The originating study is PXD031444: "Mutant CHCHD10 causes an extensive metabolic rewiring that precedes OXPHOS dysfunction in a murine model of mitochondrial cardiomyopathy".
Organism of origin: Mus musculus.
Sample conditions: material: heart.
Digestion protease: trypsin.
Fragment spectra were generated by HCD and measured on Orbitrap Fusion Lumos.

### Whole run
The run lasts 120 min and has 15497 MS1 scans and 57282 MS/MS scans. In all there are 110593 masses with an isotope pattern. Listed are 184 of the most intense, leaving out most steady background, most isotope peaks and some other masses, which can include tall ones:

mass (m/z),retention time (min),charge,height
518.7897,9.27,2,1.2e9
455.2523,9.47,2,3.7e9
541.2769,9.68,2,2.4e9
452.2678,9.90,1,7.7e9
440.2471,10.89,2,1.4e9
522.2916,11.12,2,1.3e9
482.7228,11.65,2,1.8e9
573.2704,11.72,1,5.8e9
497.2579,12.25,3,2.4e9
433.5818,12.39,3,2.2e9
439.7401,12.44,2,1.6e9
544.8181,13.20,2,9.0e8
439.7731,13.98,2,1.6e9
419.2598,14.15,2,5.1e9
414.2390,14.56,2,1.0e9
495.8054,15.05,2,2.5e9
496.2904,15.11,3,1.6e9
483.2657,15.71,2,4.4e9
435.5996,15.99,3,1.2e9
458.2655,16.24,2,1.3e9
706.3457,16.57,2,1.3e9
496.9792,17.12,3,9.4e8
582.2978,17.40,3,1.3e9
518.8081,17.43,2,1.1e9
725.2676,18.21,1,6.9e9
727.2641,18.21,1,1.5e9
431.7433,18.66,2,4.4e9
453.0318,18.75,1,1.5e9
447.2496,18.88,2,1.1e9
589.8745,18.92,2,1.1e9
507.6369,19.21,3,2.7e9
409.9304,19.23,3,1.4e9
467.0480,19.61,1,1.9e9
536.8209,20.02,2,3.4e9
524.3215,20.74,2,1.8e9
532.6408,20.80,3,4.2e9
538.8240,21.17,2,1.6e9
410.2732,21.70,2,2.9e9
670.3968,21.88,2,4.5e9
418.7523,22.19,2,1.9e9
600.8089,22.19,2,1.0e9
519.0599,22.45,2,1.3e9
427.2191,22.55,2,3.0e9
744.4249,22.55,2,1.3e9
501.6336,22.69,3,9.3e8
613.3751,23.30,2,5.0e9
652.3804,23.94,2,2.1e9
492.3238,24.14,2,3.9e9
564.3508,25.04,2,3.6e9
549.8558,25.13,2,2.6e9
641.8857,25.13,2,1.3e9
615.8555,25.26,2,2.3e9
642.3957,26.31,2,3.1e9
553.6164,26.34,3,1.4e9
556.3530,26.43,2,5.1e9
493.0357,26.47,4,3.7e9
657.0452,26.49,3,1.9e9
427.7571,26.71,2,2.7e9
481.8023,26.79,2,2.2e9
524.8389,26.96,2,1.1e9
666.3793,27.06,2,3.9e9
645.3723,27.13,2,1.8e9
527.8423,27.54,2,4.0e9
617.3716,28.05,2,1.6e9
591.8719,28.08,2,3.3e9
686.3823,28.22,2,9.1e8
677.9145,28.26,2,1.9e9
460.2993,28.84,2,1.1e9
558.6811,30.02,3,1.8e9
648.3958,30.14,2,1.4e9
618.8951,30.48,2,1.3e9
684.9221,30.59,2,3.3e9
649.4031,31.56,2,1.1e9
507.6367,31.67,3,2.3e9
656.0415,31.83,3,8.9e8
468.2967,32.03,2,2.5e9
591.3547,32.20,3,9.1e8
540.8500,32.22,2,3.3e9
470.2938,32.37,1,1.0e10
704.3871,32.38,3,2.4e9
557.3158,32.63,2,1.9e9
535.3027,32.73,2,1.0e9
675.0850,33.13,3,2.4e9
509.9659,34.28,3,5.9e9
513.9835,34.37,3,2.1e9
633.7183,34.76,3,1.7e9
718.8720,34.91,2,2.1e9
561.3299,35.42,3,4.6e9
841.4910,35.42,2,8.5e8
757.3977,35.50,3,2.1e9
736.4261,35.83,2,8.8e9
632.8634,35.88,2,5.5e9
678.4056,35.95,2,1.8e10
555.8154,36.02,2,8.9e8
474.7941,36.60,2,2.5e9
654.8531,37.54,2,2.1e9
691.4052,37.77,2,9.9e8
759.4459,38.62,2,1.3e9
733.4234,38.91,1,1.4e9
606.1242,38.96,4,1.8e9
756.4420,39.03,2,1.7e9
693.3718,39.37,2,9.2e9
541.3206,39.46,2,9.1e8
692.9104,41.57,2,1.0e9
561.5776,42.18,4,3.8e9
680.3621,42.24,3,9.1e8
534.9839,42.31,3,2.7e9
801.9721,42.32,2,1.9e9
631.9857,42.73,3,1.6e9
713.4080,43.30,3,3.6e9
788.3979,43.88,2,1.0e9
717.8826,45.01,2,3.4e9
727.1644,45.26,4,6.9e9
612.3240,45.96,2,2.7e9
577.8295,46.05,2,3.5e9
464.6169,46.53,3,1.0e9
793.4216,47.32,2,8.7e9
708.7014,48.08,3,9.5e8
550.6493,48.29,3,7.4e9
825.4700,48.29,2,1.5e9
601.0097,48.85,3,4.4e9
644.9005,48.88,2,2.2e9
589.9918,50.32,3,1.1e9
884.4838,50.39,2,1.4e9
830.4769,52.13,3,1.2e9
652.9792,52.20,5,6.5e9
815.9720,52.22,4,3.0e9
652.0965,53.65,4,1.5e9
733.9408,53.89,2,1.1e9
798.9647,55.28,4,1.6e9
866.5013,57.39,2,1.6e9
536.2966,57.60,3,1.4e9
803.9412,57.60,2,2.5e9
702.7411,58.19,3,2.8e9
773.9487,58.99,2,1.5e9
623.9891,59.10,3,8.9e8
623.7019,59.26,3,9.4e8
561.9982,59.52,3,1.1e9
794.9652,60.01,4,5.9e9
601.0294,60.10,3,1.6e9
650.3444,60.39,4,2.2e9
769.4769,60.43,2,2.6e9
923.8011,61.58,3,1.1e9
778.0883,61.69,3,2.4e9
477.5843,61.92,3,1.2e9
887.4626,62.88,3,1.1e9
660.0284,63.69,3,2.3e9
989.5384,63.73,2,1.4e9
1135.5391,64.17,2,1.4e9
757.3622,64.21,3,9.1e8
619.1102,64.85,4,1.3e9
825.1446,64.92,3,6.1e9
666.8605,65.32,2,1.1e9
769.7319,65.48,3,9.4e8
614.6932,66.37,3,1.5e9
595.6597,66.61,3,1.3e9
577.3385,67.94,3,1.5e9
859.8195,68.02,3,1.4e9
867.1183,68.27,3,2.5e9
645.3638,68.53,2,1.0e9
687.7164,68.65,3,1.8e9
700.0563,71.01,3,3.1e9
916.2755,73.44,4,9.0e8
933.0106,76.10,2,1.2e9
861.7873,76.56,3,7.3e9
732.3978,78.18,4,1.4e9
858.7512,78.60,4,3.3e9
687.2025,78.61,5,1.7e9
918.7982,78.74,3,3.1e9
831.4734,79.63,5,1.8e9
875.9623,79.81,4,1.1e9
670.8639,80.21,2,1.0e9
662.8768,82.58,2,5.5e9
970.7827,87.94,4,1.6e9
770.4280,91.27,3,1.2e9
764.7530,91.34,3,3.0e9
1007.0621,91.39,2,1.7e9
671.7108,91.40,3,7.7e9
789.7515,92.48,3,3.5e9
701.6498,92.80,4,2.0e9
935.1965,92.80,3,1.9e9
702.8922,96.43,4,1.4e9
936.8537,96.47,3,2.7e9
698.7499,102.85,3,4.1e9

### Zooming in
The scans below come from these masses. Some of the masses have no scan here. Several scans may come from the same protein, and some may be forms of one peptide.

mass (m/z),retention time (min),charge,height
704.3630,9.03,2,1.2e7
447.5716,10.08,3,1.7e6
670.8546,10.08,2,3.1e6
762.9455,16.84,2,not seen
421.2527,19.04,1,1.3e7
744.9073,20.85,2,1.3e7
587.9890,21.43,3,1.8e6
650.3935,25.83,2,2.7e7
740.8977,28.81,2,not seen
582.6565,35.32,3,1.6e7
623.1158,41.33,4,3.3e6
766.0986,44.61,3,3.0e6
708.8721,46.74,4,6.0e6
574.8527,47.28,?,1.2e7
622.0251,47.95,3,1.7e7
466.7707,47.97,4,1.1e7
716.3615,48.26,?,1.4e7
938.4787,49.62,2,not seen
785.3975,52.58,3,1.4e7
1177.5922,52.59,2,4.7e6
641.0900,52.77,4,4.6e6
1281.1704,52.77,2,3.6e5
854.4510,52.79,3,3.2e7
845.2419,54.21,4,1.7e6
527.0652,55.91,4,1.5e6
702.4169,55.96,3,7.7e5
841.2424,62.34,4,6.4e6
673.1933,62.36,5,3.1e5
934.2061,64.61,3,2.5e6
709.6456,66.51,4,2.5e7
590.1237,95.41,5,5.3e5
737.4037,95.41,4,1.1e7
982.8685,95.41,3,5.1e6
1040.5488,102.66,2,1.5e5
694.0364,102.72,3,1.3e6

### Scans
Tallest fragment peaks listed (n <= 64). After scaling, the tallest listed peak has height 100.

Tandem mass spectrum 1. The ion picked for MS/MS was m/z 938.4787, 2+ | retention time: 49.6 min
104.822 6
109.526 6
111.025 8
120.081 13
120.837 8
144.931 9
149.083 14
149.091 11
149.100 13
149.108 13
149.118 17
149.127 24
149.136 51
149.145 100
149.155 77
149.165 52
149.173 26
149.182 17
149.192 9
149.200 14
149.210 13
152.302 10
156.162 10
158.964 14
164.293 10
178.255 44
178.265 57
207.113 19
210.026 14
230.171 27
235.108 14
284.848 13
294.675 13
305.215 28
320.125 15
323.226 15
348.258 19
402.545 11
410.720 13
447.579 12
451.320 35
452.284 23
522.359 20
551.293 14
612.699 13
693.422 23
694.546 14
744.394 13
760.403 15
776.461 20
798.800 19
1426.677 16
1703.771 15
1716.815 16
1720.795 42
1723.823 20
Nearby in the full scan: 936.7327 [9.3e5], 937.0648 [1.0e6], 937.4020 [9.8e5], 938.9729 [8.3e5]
Peptide call: unknown

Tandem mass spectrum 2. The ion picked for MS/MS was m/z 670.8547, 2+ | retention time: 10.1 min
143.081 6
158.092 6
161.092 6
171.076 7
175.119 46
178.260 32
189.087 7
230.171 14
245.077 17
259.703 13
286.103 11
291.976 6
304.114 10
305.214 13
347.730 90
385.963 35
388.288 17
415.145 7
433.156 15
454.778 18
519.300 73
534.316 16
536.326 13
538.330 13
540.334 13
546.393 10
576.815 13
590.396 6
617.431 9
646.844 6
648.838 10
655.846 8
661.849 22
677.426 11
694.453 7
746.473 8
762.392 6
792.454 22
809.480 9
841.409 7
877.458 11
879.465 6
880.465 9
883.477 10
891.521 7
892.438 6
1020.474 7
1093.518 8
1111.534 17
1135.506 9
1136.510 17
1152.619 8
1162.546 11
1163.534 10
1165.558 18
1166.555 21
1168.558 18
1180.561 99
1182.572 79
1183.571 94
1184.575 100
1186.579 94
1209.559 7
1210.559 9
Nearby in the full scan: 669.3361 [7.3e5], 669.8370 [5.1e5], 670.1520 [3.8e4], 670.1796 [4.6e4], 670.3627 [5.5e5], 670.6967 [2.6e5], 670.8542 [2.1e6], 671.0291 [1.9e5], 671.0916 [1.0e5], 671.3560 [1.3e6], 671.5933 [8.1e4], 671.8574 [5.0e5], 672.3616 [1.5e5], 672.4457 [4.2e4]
Peptide call: STDEVDSK[TMTpro]R - 99%
From: Spectrin beta chain, non-erythrocytic 1 (Sptbn1, Q62261)
Fragment matches: {"y1-NH3": 158.092, "a2": 161.092, "b2-H2O": 171.076, "y1": 175.119, "b2": 189.087, "b3-H2O": 286.103, "b3": 304.114, "cleaved tag": 305.214, "b4-H2O": 415.145, "b4": 433.156, "y5(2+)": 454.778, "y6(2+)": 519.300, "y7(2+)": 576.815, "y2-NH3": 590.396, "precursor-H2O(2+)": 661.849, "y3-NH3": 677.426, "y3": 694.453, "y4-NH3": 792.454, "y4": 809.480, "y5-NH3": 891.521, "y7": 1152.619}

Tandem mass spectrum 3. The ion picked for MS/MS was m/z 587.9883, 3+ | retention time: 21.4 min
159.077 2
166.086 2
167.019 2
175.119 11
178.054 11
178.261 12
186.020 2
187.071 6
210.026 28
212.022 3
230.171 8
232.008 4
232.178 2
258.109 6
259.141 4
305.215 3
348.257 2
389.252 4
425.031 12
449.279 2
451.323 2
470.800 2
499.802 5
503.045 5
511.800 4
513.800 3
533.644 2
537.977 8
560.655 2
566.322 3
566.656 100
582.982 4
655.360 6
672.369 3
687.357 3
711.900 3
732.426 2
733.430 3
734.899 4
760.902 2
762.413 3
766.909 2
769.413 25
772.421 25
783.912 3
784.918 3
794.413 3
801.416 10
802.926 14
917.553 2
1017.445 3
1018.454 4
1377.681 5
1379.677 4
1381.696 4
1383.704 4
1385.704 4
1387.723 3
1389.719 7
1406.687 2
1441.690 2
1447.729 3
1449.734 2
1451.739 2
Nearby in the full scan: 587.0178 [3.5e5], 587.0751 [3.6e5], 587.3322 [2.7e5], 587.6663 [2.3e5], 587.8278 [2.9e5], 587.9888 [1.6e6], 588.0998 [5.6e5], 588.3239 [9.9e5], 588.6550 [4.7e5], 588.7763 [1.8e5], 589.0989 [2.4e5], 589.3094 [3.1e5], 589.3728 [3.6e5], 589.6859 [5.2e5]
Peptide call: [TMTpro]-C[Carbamidomethyl]K[TMTpro]EM[Oxidation]AELTR - 90%
From: Spectrin beta chain, non-erythrocytic 1 (Sptbn1, Q62261)
Fragment matches: {"y1": 175.119, "y2-NH3": 259.141, "cleaved tag": 305.215, "y3": 389.252, "b2(2+)": 449.279, "b3(2+)": 513.800, "precursor-CH4SO(3+)": 566.656, "y6-CH4SO": 672.369, "b6(2+)": 687.357, "b7-H2O(2+)": 734.899, "y7-CH4SO": 801.416}

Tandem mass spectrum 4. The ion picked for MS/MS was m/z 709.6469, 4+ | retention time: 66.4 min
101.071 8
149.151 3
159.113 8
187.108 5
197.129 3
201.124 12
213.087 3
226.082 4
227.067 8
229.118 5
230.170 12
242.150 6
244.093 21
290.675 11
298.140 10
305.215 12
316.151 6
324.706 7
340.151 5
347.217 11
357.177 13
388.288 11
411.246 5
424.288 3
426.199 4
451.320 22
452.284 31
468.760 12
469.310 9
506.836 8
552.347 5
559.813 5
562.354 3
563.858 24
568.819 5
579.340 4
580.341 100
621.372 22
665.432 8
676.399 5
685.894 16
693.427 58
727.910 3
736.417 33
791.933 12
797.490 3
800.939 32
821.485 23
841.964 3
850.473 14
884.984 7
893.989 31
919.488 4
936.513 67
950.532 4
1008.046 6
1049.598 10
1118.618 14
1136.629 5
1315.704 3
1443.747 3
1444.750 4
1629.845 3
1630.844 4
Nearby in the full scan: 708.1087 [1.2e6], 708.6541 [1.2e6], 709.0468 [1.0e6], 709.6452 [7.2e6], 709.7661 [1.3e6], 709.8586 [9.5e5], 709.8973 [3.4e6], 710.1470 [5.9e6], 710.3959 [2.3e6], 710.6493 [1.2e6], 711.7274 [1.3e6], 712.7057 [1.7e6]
Peptide call: [TMTpro]-FQIQDISVETEDNK[TMTpro]EK[TMTpro] - 99%
From: Spectrin beta chain, non-erythrocytic 1 (Sptbn1, Q62261)
Fragment matches: {"imm Q": 101.071, "internal SV-CO": 159.113, "internal SV": 187.108, "internal IS": 201.124, "internal DI": 229.118, "internal QI": 242.150, "internal QD": 244.093, "internal DIS-H2O": 298.140, "cleaved tag": 305.215, "internal DIS": 316.151, "internal IQD": 357.177, "a1": 424.288, "y1": 451.320, "b1": 452.284, "y3(2+)": 506.836, "a2": 552.347, "y2-H2O": 562.354, "y4(2+)": 563.858, "b2": 580.341, "y5(2+)": 621.372, "a3": 665.432, "b3-NH3": 676.399, "y6(2+)": 685.894, "b3": 693.427, "y7-NH3(2+)": 727.910, "y7(2+)": 736.417, "y8-H2O(2+)": 791.933, "y8(2+)": 800.939, "b4": 821.485, "y9-NH3(2+)": 841.964, "y9(2+)": 850.473, "y10-H2O(2+)": 884.984, "y10(2+)": 893.989, "b5-NH3": 919.488, "b5": 936.513, "y11(2+)": 950.532, "y12(2+)": 1008.046, "b6": 1049.598, "b7-H2O": 1118.618, "b7": 1136.629}

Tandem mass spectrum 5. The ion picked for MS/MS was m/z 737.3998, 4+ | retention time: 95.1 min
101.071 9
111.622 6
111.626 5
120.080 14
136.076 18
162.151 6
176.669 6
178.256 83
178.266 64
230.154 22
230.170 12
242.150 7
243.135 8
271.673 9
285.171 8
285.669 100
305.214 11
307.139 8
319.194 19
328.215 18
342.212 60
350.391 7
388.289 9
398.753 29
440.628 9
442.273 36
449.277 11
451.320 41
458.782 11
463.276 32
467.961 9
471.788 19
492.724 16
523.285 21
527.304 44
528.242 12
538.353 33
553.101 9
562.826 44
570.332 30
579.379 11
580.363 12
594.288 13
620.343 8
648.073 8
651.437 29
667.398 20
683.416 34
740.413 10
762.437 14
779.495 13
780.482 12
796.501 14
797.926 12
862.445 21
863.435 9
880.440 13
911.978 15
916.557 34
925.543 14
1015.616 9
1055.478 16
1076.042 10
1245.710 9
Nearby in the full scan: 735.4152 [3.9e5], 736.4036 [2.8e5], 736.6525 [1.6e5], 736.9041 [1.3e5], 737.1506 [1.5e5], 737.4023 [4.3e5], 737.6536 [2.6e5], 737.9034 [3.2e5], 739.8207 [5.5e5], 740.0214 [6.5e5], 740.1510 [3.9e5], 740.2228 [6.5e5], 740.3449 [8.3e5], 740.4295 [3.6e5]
Peptide call: [TMTpro]-HQILEQAVEDYAETVHQLSK[TMTpro] - 99%
From: Spectrin beta chain, non-erythrocytic 1 (Sptbn1, Q62261)
Fragment matches: {"imm Q": 101.071, "imm Y": 136.076, "internal QI": 242.150, "internal LE": 243.135, "b2(2+)": 285.669, "cleaved tag": 305.214, "b3(2+)": 342.212, "b4(2+)": 398.753, "b1": 442.273, "y1": 451.320, "y5(2+)": 458.782, "b5(2+)": 463.276, "b6(2+)": 527.304, "y2": 538.353, "b7(2+)": 562.826, "b2": 570.332, "y3": 651.437, "b3": 683.416, "y10(2+)": 740.413, "y4": 779.495, "b4": 796.501, "y11(2+)": 797.926, "y12(2+)": 862.445, "y13(2+)": 911.978, "y5": 916.557, "b5": 925.543, "y6": 1015.616, "y16(2+)": 1076.042, "y8": 1245.710}

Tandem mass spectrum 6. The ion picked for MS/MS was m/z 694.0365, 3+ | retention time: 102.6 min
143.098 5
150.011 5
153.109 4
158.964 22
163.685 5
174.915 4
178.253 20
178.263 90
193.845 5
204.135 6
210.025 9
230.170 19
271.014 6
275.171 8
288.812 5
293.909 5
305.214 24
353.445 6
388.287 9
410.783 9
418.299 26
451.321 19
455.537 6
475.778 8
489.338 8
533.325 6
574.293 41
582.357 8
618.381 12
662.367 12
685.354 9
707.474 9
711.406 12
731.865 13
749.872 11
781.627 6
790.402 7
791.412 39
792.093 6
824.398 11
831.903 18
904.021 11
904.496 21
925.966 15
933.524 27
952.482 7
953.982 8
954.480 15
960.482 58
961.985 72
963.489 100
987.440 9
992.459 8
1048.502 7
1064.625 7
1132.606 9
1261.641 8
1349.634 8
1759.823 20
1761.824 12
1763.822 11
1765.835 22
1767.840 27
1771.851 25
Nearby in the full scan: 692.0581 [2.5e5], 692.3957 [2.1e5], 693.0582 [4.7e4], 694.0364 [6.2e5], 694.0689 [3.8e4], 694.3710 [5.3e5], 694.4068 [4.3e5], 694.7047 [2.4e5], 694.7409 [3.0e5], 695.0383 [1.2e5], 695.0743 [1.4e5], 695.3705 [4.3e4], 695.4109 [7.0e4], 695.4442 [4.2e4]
Peptide call: [TMTpro]-LAEISDVWEEMK[TMTpro] + a sodium ion in place of a proton (+21.982 Da) (site open) - 90%
From: Spectrin beta chain, non-erythrocytic 1 (Sptbn1, Q62261)
Fragment matches: {"cleaved tag": 305.214, "b1": 418.299, "y1": 451.321, "b2": 489.338, "y6(2+)": 574.293, "y2": 582.357, "b3": 618.381, "y3": 711.406, "y9(2+)": 731.865, "y11(2+)": 831.903, "b6": 933.524, "y5": 1048.502, "y8": 1349.634}

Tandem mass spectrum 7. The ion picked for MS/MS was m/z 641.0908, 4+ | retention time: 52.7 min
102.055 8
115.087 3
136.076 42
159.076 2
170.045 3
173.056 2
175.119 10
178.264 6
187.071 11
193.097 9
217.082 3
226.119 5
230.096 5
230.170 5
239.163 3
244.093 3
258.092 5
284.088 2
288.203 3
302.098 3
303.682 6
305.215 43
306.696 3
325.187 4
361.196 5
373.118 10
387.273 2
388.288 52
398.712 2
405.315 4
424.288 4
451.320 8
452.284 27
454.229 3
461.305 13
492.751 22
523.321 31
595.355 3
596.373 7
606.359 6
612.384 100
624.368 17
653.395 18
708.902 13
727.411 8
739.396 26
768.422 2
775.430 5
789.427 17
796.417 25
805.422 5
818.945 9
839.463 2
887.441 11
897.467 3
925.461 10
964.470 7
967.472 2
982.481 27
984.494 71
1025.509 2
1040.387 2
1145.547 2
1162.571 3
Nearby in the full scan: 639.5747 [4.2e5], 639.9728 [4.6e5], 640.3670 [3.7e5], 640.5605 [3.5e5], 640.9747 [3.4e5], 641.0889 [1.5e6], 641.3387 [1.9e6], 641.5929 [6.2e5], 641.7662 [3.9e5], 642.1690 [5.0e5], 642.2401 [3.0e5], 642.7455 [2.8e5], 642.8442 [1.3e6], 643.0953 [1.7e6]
Peptide call: [TMTpro]-FATDGEGYK[TMTpro]PC[Carbamidomethyl]DPQVIR - 99%
From: Spectrin beta chain, non-erythrocytic 1 (Sptbn1, Q62261)
Fragment matches: {"imm E": 102.055, "imm Y": 136.076, "internal GE-CO": 159.076, "internal DG": 173.056, "y1": 175.119, "internal GE": 187.071, "internal TD": 217.082, "internal PQ": 226.119, "internal PC[Carbamidomethyl]-CO": 230.096, "internal GEG": 244.093, "internal PC[Carbamidomethyl]": 258.092, "internal DGE-H2O": 284.088, "y2": 288.203, "internal DGE": 302.098, "cleaved tag": 305.215, "y5(2+)": 306.696, "internal PQV": 325.187, "internal PC[Carbamidomethyl]D": 373.118, "y3": 387.273, "a1": 424.288, "b1": 452.284, "y8(2+)": 492.751, "b2": 523.321, "y5-NH3": 595.355, "a3": 596.373, "b3-H2O": 606.359, "y5": 612.384, "b3": 624.368, "internal GYK[TMTpro]": 653.395, "y9(2+)": 708.902, "y6": 727.411, "b4": 739.396, "a5": 768.422, "b9(2+)": 789.427, "b5": 796.417, "internal K[TMTpro]PC[Carbamidomethyl]D": 805.422, "y11(2+)": 818.945, "y7": 887.441, "a6": 897.467, "b6": 925.461, "b7-H2O": 964.470, "y8-NH3": 967.472, "b7": 982.481, "y8": 984.494, "b8": 1145.547}

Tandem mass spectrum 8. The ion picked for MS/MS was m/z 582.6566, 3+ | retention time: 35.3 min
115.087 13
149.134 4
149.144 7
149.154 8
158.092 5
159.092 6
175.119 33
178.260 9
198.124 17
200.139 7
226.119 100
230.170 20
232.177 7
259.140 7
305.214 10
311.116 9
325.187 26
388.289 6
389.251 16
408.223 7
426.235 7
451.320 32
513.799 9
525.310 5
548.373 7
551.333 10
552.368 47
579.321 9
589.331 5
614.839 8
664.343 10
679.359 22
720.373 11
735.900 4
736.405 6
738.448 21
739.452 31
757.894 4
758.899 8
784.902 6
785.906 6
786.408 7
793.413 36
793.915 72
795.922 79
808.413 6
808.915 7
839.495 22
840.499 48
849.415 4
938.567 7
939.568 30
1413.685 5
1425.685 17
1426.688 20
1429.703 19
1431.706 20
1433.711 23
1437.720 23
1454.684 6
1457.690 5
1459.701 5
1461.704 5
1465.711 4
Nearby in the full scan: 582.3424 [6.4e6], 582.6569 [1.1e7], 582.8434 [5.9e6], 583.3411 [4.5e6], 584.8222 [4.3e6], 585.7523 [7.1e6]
Compared with scan 3, this peptide measures about 16.00 Da lighter. Shared peaks include scan 3's b3(2+), y1 and y3. Shifted by that mass, divided by the ion's charge: scan 3's b6(2+) to 679.359.
Peptide call: [TMTpro]-C[Carbamidomethyl]K[TMTpro]EMAELTR - 90%
From: Spectrin beta chain, non-erythrocytic 1 (Sptbn1, Q62261)
Fragment matches: {"y1-NH3": 158.092, "y1": 175.119, "y2-NH3": 259.140, "cleaved tag": 305.214, "y3": 389.251, "b3(2+)": 513.799, "b4(2+)": 579.321, "y5": 589.331, "b5(2+)": 614.839, "b6(2+)": 679.359, "y6": 720.373, "b7(2+)": 735.900, "b7(2+) iso1": 736.405, "y7": 849.415}

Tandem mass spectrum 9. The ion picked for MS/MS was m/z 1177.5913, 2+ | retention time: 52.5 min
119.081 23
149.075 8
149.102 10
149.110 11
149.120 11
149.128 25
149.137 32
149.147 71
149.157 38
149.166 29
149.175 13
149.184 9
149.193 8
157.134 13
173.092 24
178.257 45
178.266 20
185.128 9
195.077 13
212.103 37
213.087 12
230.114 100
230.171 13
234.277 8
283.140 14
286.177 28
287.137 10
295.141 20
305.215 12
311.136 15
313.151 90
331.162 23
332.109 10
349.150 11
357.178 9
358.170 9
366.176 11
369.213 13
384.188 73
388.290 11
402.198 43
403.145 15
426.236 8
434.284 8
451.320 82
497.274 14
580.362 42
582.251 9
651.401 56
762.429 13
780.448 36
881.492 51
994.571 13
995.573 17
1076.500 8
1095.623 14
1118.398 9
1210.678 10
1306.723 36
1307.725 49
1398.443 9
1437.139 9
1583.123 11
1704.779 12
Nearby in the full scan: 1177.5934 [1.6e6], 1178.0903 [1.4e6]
Peptide call: TQTAIASEDMPNTLTEAEK[TMTpro] - 99%
From: Spectrin beta chain, non-erythrocytic 1 (Sptbn1, Q62261)
Fragment matches: {"internal AI-CO": 157.134, "internal TA": 173.092, "internal AI": 185.128, "b2-H2O": 212.103, "b2-NH3": 213.087, "b2": 230.114, "internal TAI": 286.177, "cleaved tag": 305.215, "b3-H2O": 313.151, "b3": 331.162, "internal SED": 332.109, "b4-H2O": 384.188, "b4": 402.198, "internal ASED": 403.145, "internal PNTL": 426.236, "y1": 451.320, "b5-H2O": 497.274, "y2": 580.362, "y3": 651.401, "y4-H2O": 762.429, "y4": 780.448, "y5": 881.492, "y6": 994.571, "y7": 1095.623, "y9": 1306.723, "y9 iso1": 1307.725}

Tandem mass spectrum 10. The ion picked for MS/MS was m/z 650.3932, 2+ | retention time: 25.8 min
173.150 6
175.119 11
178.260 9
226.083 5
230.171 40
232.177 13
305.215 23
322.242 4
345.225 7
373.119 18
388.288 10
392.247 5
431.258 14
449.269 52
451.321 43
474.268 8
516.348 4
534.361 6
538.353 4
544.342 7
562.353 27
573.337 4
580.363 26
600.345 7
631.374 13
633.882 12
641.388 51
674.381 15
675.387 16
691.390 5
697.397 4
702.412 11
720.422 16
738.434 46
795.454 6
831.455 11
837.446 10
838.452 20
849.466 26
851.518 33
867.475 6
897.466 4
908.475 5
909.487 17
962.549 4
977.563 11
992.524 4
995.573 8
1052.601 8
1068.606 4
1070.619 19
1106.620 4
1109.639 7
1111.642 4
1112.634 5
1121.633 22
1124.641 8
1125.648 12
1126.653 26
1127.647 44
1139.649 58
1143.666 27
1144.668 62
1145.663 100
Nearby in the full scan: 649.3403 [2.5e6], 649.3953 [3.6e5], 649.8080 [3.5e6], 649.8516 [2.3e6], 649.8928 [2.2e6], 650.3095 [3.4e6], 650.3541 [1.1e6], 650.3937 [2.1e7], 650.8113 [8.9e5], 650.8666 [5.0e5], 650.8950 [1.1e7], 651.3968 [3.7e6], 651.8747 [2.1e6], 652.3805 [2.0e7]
Peptide call: [TMTpro]-ISGASEK[TMTpro] - 50%; else something else - 50%
From: Glutamate dehydrogenase 1, mitochondrial (Glud1, P26443), if the peptide is right
Fragment matches: {"cleaved tag": 305.215, "y1": 451.321, "a3": 534.361, "b3-H2O": 544.342, "b3": 562.353, "y2": 580.363, "precursor-H2O(2+)": 641.388, "b5-H2O": 702.412, "b5": 720.422, "y4": 738.434, "y5": 795.454, "b6-H2O": 831.455, "b6": 849.466}

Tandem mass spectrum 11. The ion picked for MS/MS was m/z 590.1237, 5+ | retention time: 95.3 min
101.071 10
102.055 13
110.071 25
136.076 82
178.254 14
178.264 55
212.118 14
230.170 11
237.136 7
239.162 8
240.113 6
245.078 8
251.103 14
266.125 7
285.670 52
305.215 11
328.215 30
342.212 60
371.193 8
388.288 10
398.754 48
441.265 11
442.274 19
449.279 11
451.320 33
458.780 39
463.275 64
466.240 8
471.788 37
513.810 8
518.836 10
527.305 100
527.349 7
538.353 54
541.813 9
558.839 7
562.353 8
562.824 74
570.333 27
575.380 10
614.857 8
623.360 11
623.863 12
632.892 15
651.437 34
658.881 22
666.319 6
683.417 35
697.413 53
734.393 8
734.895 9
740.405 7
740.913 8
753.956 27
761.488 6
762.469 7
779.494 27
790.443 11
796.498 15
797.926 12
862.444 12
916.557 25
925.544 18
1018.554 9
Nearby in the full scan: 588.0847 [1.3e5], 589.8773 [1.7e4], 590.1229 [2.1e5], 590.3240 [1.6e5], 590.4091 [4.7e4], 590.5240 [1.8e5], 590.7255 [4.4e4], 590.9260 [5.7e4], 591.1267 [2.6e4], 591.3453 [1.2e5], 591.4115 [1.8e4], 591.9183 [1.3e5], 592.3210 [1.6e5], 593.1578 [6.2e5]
The same neutral mass as scan 5, at another charge and at about the same time. The peaks in common include that scan's y2, y3, y4, y5, y5(2+), y10(2+), y11(2+) and y12(2+).
Peptide call: [TMTpro]-HQILEQAVEDYAETVHQLSK[TMTpro] - 99%
From: Spectrin beta chain, non-erythrocytic 1 (Sptbn1, Q62261)
Fragment matches: {"imm Q": 101.071, "imm E": 102.055, "imm H": 110.071, "imm Y": 136.076, "internal VH": 237.136, "internal ED": 245.078, "internal HQ": 266.125, "b2(2+)": 285.670, "cleaved tag": 305.215, "b3(2+)": 342.212, "internal LEQ": 371.193, "b4(2+)": 398.754, "b1": 442.274, "y1": 451.320, "y5(2+)": 458.780, "b5(2+)": 463.275, "internal TVHQ": 466.240, "b6(2+)": 527.305, "y2": 538.353, "y7(2+)": 558.839, "b7(2+)": 562.824, "b2": 570.333, "y8(2+)": 623.360, "y8(2+) iso1": 623.863, "y3": 651.437, "y9(2+)": 658.881, "b3": 683.417, "b10(2+)": 734.393, "b10(2+) iso1": 734.895, "y10(2+)": 740.405, "y10(2+) iso1": 740.913, "y4-H2O": 761.488, "y4-NH3": 762.469, "y4": 779.494, "b4": 796.498, "y11(2+)": 797.926, "y12(2+)": 862.444, "y5": 916.557, "b5": 925.544}

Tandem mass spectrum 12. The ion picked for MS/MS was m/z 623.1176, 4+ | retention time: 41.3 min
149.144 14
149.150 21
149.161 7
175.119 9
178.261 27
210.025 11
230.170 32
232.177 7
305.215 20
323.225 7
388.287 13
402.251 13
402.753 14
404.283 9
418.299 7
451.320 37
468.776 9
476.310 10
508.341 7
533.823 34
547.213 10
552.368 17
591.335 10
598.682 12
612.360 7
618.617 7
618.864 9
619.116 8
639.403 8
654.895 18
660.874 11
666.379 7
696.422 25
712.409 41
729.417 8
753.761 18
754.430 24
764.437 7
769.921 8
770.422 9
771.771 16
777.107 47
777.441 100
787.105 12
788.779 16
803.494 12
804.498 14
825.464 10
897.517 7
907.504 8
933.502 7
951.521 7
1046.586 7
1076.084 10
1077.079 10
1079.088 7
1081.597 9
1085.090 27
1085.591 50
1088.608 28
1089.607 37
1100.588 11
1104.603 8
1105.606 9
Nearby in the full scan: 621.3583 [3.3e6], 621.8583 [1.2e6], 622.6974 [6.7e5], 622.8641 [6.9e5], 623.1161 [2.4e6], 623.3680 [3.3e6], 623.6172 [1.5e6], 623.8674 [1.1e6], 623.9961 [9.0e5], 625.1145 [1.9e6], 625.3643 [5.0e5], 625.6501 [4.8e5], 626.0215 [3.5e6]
Peptide call: [TMTpro]-VK[TMTpro]DDDRITLEGSTK[TMTpro] - 99%
From: Sodium channel regulatory subunit beta-4 (Scn4b, Q7M729)
Fragment matches: {"cleaved tag": 305.215, "b1": 404.283, "y1": 451.320, "b3(2+)": 476.310, "b4(2+)": 533.823, "y2": 552.368, "b5(2+)": 591.335, "b10(3+)": 598.682, "precursor-H2O(4+)": 618.617, "precursor-NH3(4+)": 618.864, "precursor-NH3(4+) iso1": 619.116, "y3": 639.403, "y9(2+)": 654.895, "b6-NH3(2+)": 660.874, "y4": 696.422, "y10(2+)": 712.409, "y11(2+)": 769.921, "y11(2+) iso1": 770.422, "y5": 825.464, "b10(2+)": 897.517}

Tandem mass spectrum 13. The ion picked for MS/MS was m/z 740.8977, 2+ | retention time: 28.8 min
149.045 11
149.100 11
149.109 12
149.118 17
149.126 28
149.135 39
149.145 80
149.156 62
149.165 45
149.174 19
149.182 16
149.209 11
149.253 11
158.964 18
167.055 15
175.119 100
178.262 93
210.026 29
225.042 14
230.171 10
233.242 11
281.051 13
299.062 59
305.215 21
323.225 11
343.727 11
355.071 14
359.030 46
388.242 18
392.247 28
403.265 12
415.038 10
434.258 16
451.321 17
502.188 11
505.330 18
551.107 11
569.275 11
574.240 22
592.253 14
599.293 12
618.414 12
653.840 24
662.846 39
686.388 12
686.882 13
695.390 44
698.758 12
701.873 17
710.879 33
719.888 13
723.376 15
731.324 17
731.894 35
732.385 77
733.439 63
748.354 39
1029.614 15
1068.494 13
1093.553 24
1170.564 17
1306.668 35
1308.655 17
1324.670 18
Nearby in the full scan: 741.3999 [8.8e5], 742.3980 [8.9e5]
Peptide call: [TMTpro]-SLLDAC[Carbamidomethyl]EGRR - 98%
From: Spectrin beta chain, non-erythrocytic 1 (Sptbn1, Q62261)
Fragment matches: {"y1": 175.119, "cleaved tag": 305.215, "y3": 388.242, "b1": 392.247, "b2": 505.330, "b3": 618.414, "b9(2+)": 653.840, "y6-NH3": 731.324, "precursor-H2O(2+)": 731.894, "precursor-NH3(2+)": 732.385, "b4": 733.439, "y6": 748.354, "b7": 1093.553, "b9": 1306.668}

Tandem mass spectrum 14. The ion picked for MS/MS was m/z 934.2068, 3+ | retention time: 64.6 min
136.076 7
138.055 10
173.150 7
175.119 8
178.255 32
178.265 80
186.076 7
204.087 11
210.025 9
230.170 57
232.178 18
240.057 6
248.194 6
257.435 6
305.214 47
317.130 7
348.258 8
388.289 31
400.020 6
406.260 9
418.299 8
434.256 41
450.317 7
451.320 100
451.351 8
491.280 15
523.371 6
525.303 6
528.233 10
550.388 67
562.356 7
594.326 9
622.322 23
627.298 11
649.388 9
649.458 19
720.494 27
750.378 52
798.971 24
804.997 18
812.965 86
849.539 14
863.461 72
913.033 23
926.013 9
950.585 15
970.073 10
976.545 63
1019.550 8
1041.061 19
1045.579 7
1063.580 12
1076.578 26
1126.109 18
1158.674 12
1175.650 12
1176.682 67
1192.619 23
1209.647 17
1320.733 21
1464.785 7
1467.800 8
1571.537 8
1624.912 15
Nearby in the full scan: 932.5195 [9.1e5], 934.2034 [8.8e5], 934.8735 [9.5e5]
Peptide call: [TMTpro]-EGMQLISEK[TMTpro]PETEAVVK[TMTpro] - 99%
From: Spectrin beta chain, non-erythrocytic 1 (Sptbn1, Q62261)
Fragment matches: {"cleaved tag": 305.214, "internal GMQ": 317.130, "a1": 406.260, "b1": 434.256, "y1": 451.320, "b2": 491.280, "internal PETEA": 528.233, "y2": 550.388, "internal EK[TMTpro]": 562.356, "a3": 594.326, "b3": 622.322, "internal PETEAV": 627.298, "internal SEK[TMTpro]": 649.388, "y3": 649.458, "y4": 720.494, "b4": 750.378, "y9(2+)": 804.997, "b9(2+)": 812.965, "y5": 849.539, "b5": 863.461, "y11(2+)": 913.033, "b11(2+)": 926.013, "y6": 950.585, "b6": 976.545, "b13(2+)": 1041.061, "b7-H2O": 1045.579, "b7": 1063.580, "b14(2+)": 1076.578, "b15(2+)": 1126.109, "y8-H2O": 1158.674, "b16(2+)": 1175.650, "y8": 1176.682, "b8": 1192.619, "b9": 1624.912}

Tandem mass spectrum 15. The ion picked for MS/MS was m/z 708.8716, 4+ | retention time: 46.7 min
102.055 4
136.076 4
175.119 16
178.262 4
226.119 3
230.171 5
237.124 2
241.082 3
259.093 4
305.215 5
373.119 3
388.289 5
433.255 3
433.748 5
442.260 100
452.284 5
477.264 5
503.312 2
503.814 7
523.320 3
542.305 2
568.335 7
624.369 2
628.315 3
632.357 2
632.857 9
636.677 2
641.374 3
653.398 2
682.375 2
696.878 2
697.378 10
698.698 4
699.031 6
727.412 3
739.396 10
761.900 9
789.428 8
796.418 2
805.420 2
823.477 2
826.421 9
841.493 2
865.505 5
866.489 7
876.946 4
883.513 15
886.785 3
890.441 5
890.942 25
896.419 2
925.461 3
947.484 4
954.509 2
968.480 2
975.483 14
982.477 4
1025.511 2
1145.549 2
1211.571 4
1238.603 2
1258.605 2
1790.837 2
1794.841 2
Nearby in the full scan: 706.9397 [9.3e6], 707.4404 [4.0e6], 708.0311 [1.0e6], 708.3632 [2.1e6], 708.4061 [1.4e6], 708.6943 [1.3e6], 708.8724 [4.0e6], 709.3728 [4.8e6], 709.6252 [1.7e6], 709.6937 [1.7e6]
Against scan 7, the neutral mass is about 271.12 Da heavier. Recurring here: scan 7's b3, b4, b5, b6, b7, b8, b9(2+) and y1. Shifted by that mass, divided by the ion's charge: scan 7's y5 to 883.513 (y7 here), y5(2+) to 442.260 (y7(2+) here), y8(2+) to 628.315 (y10(2+) here), y11(2+) to 954.509 (y13(2+) here).
Peptide call: [TMTpro]-FATDGEGYK[TMTpro]PC[Carbamidomethyl]DPQVIRDR - 99%
From: Spectrin beta chain, non-erythrocytic 1 (Sptbn1, Q62261)
Fragment matches: {"imm E": 102.055, "imm Y": 136.076, "y1": 175.119, "internal PQ": 226.119, "cleaved tag": 305.215, "internal PC[Carbamidomethyl]D": 373.119, "y7-H2O(2+)": 433.255, "y7-NH3(2+)": 433.748, "y7(2+)": 442.260, "b1": 452.284, "b2": 523.320, "y4-NH3": 542.305, "b3": 624.369, "y10(2+)": 628.315, "y13(3+)": 636.677, "y5-NH3": 641.374, "internal GYK[TMTpro]": 653.398, "y15(3+)": 698.698, "y15(3+) iso1": 699.031, "b4": 739.396, "b9(2+)": 789.428, "b5": 796.418, "internal K[TMTpro]PC[Carbamidomethyl]D": 805.420, "y7-H2O": 865.505, "y7-NH3": 866.489, "y7": 883.513, "b18(3+)": 886.785, "b6": 925.461, "y13(2+)": 954.509, "b12(2+)": 975.483, "b7": 982.477, "b8": 1145.549, "y10-NH3": 1238.603}

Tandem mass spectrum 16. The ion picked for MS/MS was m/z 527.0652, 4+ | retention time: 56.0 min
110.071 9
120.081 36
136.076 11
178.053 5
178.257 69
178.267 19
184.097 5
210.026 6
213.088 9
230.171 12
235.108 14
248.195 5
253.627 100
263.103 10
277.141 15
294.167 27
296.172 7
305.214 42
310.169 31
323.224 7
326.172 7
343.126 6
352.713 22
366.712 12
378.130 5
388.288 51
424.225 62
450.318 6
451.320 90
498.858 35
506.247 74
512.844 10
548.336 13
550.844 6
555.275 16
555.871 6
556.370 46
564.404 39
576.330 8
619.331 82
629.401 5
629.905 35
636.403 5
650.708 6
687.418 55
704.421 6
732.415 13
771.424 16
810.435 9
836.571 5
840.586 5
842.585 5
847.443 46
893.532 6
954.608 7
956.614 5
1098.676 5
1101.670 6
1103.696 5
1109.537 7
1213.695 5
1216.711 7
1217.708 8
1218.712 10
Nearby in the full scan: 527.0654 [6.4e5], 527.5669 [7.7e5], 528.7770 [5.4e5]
Peptide call: HRPDLIDFDK[TMTpro]LK[TMTpro] - 99%
From: Spectrin beta chain, non-erythrocytic 1 (Sptbn1, Q62261) (or a close relative)
Fragment matches: {"imm H": 110.071, "imm F": 120.081, "internal PD": 213.088, "internal DF-CO": 235.108, "b4(2+)": 253.627, "internal DF": 263.103, "b2-NH3": 277.141, "b2": 294.167, "cleaved tag": 305.214, "b5(2+)": 310.169, "internal PDL": 326.172, "b6(2+)": 366.712, "internal DFD": 378.130, "b7(2+)": 424.225, "y1": 451.320, "y3(2+)": 498.858, "b4": 506.247, "internal DK[TMTpro]": 548.336, "b9(2+)": 555.275, "y4(2+)": 556.370, "y2": 564.404, "b5": 619.331, "y5(2+)": 629.905, "y6(2+)": 687.418, "a6": 704.421, "b6": 732.415, "b10(2+)": 771.424, "internal DFDK[TMTpro]": 810.435, "b7": 847.443, "b9": 1109.537}

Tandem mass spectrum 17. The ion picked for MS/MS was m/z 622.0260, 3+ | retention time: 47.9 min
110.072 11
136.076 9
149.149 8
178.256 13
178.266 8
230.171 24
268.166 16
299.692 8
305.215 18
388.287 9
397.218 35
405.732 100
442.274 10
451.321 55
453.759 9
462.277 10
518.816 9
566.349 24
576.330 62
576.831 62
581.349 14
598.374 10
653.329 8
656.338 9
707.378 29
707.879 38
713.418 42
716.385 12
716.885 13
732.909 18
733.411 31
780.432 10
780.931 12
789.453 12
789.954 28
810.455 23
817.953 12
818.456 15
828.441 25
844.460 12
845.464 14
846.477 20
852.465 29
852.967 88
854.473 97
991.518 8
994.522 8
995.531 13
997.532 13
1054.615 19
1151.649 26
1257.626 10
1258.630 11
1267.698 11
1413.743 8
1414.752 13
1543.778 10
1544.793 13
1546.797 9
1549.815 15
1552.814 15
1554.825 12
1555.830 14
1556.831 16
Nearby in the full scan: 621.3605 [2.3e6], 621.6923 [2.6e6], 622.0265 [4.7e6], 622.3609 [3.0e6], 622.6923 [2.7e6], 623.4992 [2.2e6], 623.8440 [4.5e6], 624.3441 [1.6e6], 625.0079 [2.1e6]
Peptide call: [TMTpro]-HRPDLIDFDK[TMTpro] - 99%
From: Spectrin beta chain, non-erythrocytic 1 (Sptbn1, Q62261) (or a close relative)
Fragment matches: {"imm H": 110.072, "b2(2+)": 299.692, "cleaved tag": 305.215, "b4-NH3(2+)": 397.218, "b4(2+)": 405.732, "b1": 442.274, "y1": 451.321, "b5-NH3(2+)": 453.759, "b5(2+)": 462.277, "b6(2+)": 518.816, "y2": 566.349, "b7(2+)": 576.330, "b7(2+) iso1": 576.831, "b2-NH3": 581.349, "b2": 598.374, "b9(2+)": 707.378, "b9(2+) iso1": 707.879, "y3": 713.418, "b4": 810.455, "y4": 828.441, "y6": 1054.615, "b7": 1151.649, "b9": 1413.743, "b9 iso1": 1414.752}

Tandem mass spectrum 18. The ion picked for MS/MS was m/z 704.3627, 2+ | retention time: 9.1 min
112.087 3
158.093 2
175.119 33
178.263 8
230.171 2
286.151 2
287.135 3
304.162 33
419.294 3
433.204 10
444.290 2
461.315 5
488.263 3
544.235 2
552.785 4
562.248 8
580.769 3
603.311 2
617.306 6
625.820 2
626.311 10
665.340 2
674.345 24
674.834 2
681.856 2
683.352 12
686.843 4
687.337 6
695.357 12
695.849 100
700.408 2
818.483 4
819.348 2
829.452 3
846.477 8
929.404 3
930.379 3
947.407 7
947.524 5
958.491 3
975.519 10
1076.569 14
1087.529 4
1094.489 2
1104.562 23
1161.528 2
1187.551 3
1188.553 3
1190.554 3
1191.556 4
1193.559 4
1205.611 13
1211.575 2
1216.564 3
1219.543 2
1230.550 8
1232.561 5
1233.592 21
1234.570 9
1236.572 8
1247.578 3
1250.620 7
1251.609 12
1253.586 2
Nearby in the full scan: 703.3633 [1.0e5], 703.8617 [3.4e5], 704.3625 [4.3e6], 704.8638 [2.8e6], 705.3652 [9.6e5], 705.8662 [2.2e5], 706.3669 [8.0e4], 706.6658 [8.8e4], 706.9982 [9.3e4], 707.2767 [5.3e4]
Peptide call: [TMTpro]-RQQEEEER - 99%
From: Spectrin beta chain, non-erythrocytic 1 (Sptbn1, Q62261)
Fragment matches: {"imm R-NH3": 112.087, "y1-NH3": 158.093, "y1": 175.119, "y2-H2O": 286.151, "y2-NH3": 287.135, "y2": 304.162, "y3": 433.204, "b1": 461.315, "b5(2+)": 488.263, "y4-H2O": 544.235, "b6(2+)": 552.785, "y4": 562.248, "b7(2+)": 617.306, "precursor-H2O(2+)": 695.357, "precursor-NH3(2+)": 695.849, "b3-NH3": 700.408, "a4": 818.483, "y6": 819.348, "b4-NH3": 829.452, "b4": 846.477, "y7-H2O": 929.404, "y7-NH3": 930.379, "y7": 947.407, "a5": 947.524, "b5-NH3": 958.491, "b5": 975.519, "a6": 1076.569, "b6-NH3": 1087.529, "b6": 1104.562}

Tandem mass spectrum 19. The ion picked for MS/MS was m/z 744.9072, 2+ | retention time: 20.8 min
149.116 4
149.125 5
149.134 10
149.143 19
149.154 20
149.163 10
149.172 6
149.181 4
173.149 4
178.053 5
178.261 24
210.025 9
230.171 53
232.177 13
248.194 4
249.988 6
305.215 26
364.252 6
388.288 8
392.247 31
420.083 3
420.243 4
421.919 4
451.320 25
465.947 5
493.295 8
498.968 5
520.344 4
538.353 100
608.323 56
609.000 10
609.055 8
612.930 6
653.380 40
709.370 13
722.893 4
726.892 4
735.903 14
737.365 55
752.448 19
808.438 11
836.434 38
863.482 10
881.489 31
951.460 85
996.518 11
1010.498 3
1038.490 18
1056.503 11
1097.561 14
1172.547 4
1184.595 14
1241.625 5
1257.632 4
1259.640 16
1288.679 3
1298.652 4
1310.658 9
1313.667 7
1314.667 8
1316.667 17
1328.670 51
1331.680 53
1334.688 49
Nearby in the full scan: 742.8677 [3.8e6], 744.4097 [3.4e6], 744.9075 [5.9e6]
Peptide call: [TMTpro]-STDEVDSK[TMTpro] - 99%
From: Spectrin beta chain, non-erythrocytic 1 (Sptbn1, Q62261)
Fragment matches: {"cleaved tag": 305.215, "a1": 364.252, "b1": 392.247, "y1": 451.320, "b2": 493.295, "y2-H2O": 520.344, "y2": 538.353, "b3": 608.323, "y3": 653.380, "a4": 709.370, "precursor-H2O(2+)": 735.903, "b4": 737.365, "y4": 752.448, "a5": 808.438, "b5": 836.434, "y5-H2O": 863.482, "y5": 881.489, "b6": 951.460, "y6": 996.518, "a7": 1010.498, "b7": 1038.490, "y7": 1097.561}

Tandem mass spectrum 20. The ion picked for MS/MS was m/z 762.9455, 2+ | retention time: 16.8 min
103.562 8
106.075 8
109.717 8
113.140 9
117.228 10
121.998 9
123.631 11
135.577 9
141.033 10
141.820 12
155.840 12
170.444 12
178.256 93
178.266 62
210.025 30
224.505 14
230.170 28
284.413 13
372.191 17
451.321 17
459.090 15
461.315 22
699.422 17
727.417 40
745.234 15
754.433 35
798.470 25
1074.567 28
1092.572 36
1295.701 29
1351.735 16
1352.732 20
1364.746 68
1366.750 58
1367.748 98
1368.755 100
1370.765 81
Peptide call: [TMTpro]-RHEAFEK[TMTpro] - 95%
From: Spectrin beta chain, non-erythrocytic 1 (Sptbn1, Q62261) (or a close relative)
Fragment matches: {"y1": 451.321, "b1": 461.315, "a3": 699.422, "b3": 727.417, "precursor-NH3(2+)": 754.433, "b6": 1074.567}

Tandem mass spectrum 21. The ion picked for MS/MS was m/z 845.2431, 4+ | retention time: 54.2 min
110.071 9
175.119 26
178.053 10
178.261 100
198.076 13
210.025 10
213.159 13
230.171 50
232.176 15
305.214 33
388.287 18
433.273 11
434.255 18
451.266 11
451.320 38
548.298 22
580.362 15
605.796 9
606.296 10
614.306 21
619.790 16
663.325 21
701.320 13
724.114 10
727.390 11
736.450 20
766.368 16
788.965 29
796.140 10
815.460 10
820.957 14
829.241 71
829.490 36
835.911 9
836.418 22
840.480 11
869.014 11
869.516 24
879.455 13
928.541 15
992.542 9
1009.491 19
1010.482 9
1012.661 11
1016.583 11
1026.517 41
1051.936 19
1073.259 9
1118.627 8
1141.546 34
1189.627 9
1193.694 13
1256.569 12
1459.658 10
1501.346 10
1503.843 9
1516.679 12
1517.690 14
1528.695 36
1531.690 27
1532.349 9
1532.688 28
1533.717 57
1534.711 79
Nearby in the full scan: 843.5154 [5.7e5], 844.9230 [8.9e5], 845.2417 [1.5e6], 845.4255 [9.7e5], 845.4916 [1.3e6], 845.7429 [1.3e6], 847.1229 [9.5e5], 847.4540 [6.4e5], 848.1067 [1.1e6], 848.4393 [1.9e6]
Peptide call: [TMTpro]-EGM[Oxidation]QLISEK[TMTpro]PETEAVVK[TMTpro]EK[TMTpro] - 90%
From: Spectrin beta chain, non-erythrocytic 1 (Sptbn1, Q62261)
Fragment matches: {"cleaved tag": 305.214, "b1": 434.255, "y1": 451.320, "y2": 580.362, "y11(3+)": 724.114, "b4": 766.368, "y13(3+)": 796.140, "b5-CH4SO": 815.460, "b9(2+)": 820.957, "precursor-CH4SO(4+)": 829.241, "precursor-CH4SO(4+) iso1": 829.490, "y10(2+)": 869.516, "b5": 879.455, "b6-CH4SO": 928.541, "b6": 992.542, "y3": 1012.661, "y13(2+)": 1193.694}

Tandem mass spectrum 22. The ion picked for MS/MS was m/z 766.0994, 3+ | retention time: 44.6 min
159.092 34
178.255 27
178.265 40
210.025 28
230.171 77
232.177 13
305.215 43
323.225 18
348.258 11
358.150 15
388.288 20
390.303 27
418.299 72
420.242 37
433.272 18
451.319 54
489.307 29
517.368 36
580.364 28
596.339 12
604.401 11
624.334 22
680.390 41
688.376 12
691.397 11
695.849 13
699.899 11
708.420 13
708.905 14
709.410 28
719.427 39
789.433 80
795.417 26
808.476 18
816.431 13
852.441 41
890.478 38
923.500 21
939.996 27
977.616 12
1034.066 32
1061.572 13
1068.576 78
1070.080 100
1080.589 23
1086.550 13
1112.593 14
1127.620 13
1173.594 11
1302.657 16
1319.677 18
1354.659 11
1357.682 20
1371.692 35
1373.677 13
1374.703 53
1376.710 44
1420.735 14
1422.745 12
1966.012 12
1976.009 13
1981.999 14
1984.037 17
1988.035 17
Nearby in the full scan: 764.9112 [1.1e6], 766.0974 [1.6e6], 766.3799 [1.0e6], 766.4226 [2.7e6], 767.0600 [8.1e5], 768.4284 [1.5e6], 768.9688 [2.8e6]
Peptide call: [TMTpro]-LVSDGNINSDRIQEK[TMTpro] - 99%
From: Spectrin beta chain, non-erythrocytic 1 (Sptbn1, Q62261)
Fragment matches: {"cleaved tag": 305.215, "a1": 390.303, "b1": 418.299, "y1": 451.319, "y5(2+)": 489.307, "b2": 517.368, "y2": 580.364, "b3": 604.401, "y3-NH3": 691.397, "y3": 708.420, "b4": 719.427, "y11(2+)": 789.433, "y14(2+)": 939.996, "y5": 977.616, "b10-NH3": 1302.657, "b10": 1319.677}

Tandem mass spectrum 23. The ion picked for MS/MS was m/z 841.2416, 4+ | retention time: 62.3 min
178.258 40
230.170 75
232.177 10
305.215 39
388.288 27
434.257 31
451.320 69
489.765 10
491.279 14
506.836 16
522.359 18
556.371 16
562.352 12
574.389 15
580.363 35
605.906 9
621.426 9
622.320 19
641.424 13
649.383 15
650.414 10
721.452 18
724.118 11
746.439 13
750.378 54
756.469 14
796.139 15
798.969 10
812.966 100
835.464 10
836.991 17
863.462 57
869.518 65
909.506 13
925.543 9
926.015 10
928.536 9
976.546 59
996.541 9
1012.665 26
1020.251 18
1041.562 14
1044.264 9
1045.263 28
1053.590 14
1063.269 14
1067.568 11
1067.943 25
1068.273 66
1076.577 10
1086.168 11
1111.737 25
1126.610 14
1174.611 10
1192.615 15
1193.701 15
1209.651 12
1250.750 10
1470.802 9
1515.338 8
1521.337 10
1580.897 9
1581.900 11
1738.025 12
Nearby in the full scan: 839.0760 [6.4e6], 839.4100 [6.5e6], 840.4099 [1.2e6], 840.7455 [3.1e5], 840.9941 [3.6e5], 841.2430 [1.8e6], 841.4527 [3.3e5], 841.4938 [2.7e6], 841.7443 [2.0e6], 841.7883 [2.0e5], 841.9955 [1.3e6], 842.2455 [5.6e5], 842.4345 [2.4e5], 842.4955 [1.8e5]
Relative to scan 21, this peptide measures about 16.01 Da lighter. Shared peaks include that scan's b1, y1, y2, y3, y10(2+), y11(3+), y13(2+) and y13(3+). Moved by the same mass, divided by the ion's charge: scan 21's b4 to 750.378, b5 to 863.462, b6 to 976.546, b9(2+) to 812.966.
Peptide call: [TMTpro]-EGMQLISEK[TMTpro]PETEAVVK[TMTpro]EK[TMTpro] - 99%
From: Spectrin beta chain, non-erythrocytic 1 (Sptbn1, Q62261)
Fragment matches: {"cleaved tag": 305.215, "b1": 434.257, "y1": 451.320, "b2": 491.279, "y3(2+)": 506.836, "y4(2+)": 556.371, "y2-H2O": 562.352, "y2": 580.363, "y5(2+)": 605.906, "b3": 622.320, "y6(2+)": 641.424, "internal SEK[TMTpro]": 649.383, "y11(3+)": 724.118, "internal SEK[TMTpro]P": 746.439, "b4": 750.378, "y8(2+)": 756.469, "y13(3+)": 796.139, "b9(2+)": 812.966, "a5": 835.464, "precursor-NH3(4+)": 836.991, "b5": 863.462, "y10(2+)": 869.518, "b11(2+)": 926.015, "b6": 976.546, "y3": 1012.665, "b14-H2O(2+)": 1067.568, "b14(2+)": 1076.577, "y4": 1111.737, "b8-H2O": 1174.611, "b8": 1192.615, "y13(2+)": 1193.701, "y10": 1738.025}

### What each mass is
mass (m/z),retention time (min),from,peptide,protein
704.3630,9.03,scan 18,[TMTpro]-RQQEEEER,Sptbn1
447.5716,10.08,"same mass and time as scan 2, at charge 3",STDEVDSK[TMTpro]R,Sptbn1
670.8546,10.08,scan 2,STDEVDSK[TMTpro]R,Sptbn1
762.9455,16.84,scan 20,[TMTpro]-RHEAFEK[TMTpro],Sptbn1 (or a close relative)
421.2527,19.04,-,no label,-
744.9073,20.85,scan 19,[TMTpro]-STDEVDSK[TMTpro],Sptbn1
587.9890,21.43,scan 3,[TMTpro]-C[Carbamidomethyl]K[TMTpro]EM[Oxidation]AELTR,Sptbn1
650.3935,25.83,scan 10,[TMTpro]-ISGASEK[TMTpro] (uncertain),"Glud1, if the peptide is right"
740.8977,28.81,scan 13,[TMTpro]-SLLDAC[Carbamidomethyl]EGRR,Sptbn1
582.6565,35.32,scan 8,[TMTpro]-C[Carbamidomethyl]K[TMTpro]EMAELTR,Sptbn1
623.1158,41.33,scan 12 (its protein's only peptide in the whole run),[TMTpro]-VK[TMTpro]DDDRITLEGSTK[TMTpro],Scn4b (rests on one peptide)
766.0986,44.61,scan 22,[TMTpro]-LVSDGNINSDRIQEK[TMTpro],Sptbn1
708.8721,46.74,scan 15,[TMTpro]-FATDGEGYK[TMTpro]PC[Carbamidomethyl]DPQVIRDR,Sptbn1
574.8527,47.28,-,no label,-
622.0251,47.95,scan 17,[TMTpro]-HRPDLIDFDK[TMTpro],Sptbn1 (or a close relative)
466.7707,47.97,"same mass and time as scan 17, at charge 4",[TMTpro]-HRPDLIDFDK[TMTpro],Sptbn1 (or a close relative)
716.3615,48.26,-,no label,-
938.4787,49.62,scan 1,no label,-
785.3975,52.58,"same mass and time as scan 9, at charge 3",TQTAIASEDMPNTLTEAEK[TMTpro],Sptbn1
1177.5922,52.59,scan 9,TQTAIASEDMPNTLTEAEK[TMTpro],Sptbn1
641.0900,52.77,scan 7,[TMTpro]-FATDGEGYK[TMTpro]PC[Carbamidomethyl]DPQVIR,Sptbn1
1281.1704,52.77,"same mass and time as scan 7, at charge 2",[TMTpro]-FATDGEGYK[TMTpro]PC[Carbamidomethyl]DPQVIR,Sptbn1
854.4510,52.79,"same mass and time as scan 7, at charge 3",[TMTpro]-FATDGEGYK[TMTpro]PC[Carbamidomethyl]DPQVIR,Sptbn1
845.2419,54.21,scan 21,[TMTpro]-EGM[Oxidation]QLISEK[TMTpro]PETEAVVK[TMTpro]EK[TMTpro],Sptbn1
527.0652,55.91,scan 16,HRPDLIDFDK[TMTpro]LK[TMTpro],Sptbn1 (or a close relative)
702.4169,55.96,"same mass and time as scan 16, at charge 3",HRPDLIDFDK[TMTpro]LK[TMTpro],Sptbn1 (or a close relative)
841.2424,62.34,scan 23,[TMTpro]-EGMQLISEK[TMTpro]PETEAVVK[TMTpro]EK[TMTpro],Sptbn1
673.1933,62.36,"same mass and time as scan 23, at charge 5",[TMTpro]-EGMQLISEK[TMTpro]PETEAVVK[TMTpro]EK[TMTpro],Sptbn1
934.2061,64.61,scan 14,[TMTpro]-EGMQLISEK[TMTpro]PETEAVVK[TMTpro],Sptbn1
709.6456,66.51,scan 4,[TMTpro]-FQIQDISVETEDNK[TMTpro]EK[TMTpro],Sptbn1
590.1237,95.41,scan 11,[TMTpro]-HQILEQAVEDYAETVHQLSK[TMTpro],Sptbn1
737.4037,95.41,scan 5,[TMTpro]-HQILEQAVEDYAETVHQLSK[TMTpro],Sptbn1
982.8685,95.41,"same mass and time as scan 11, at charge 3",[TMTpro]-HQILEQAVEDYAETVHQLSK[TMTpro],Sptbn1
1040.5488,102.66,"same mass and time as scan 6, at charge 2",[TMTpro]-LAEISDVWEEMK[TMTpro] with a sodium ion in place of a proton (+21.982 Da); the site is not settled,Sptbn1
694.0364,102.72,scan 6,"[TMTpro]-LAEISDVWEEMK[TMTpro], carrying a sodium ion in place of a proton (+21.982 Da) at an undetermined site",Sptbn1

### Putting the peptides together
- Scans 2, 3, 4, 5, 6, 7, 8, 9, 11, 13, 14, 15, 16, 17, 18, 19, 20, 21, 22 and 23: 17 peptides of Spectrin beta chain, non-erythrocytic 1 (Sptbn1, Q62261). These scans cover residues 157-172, 215-226, 594-612, 831-839, 1037-1048, 1081-1099, 1235-1249, 1336-1354, 1452-1460, 1634-1653, 1895-1904, 2058-2064 and 2089-2096 of its 2363 residues. 3 of the peptides could also come from a close relative.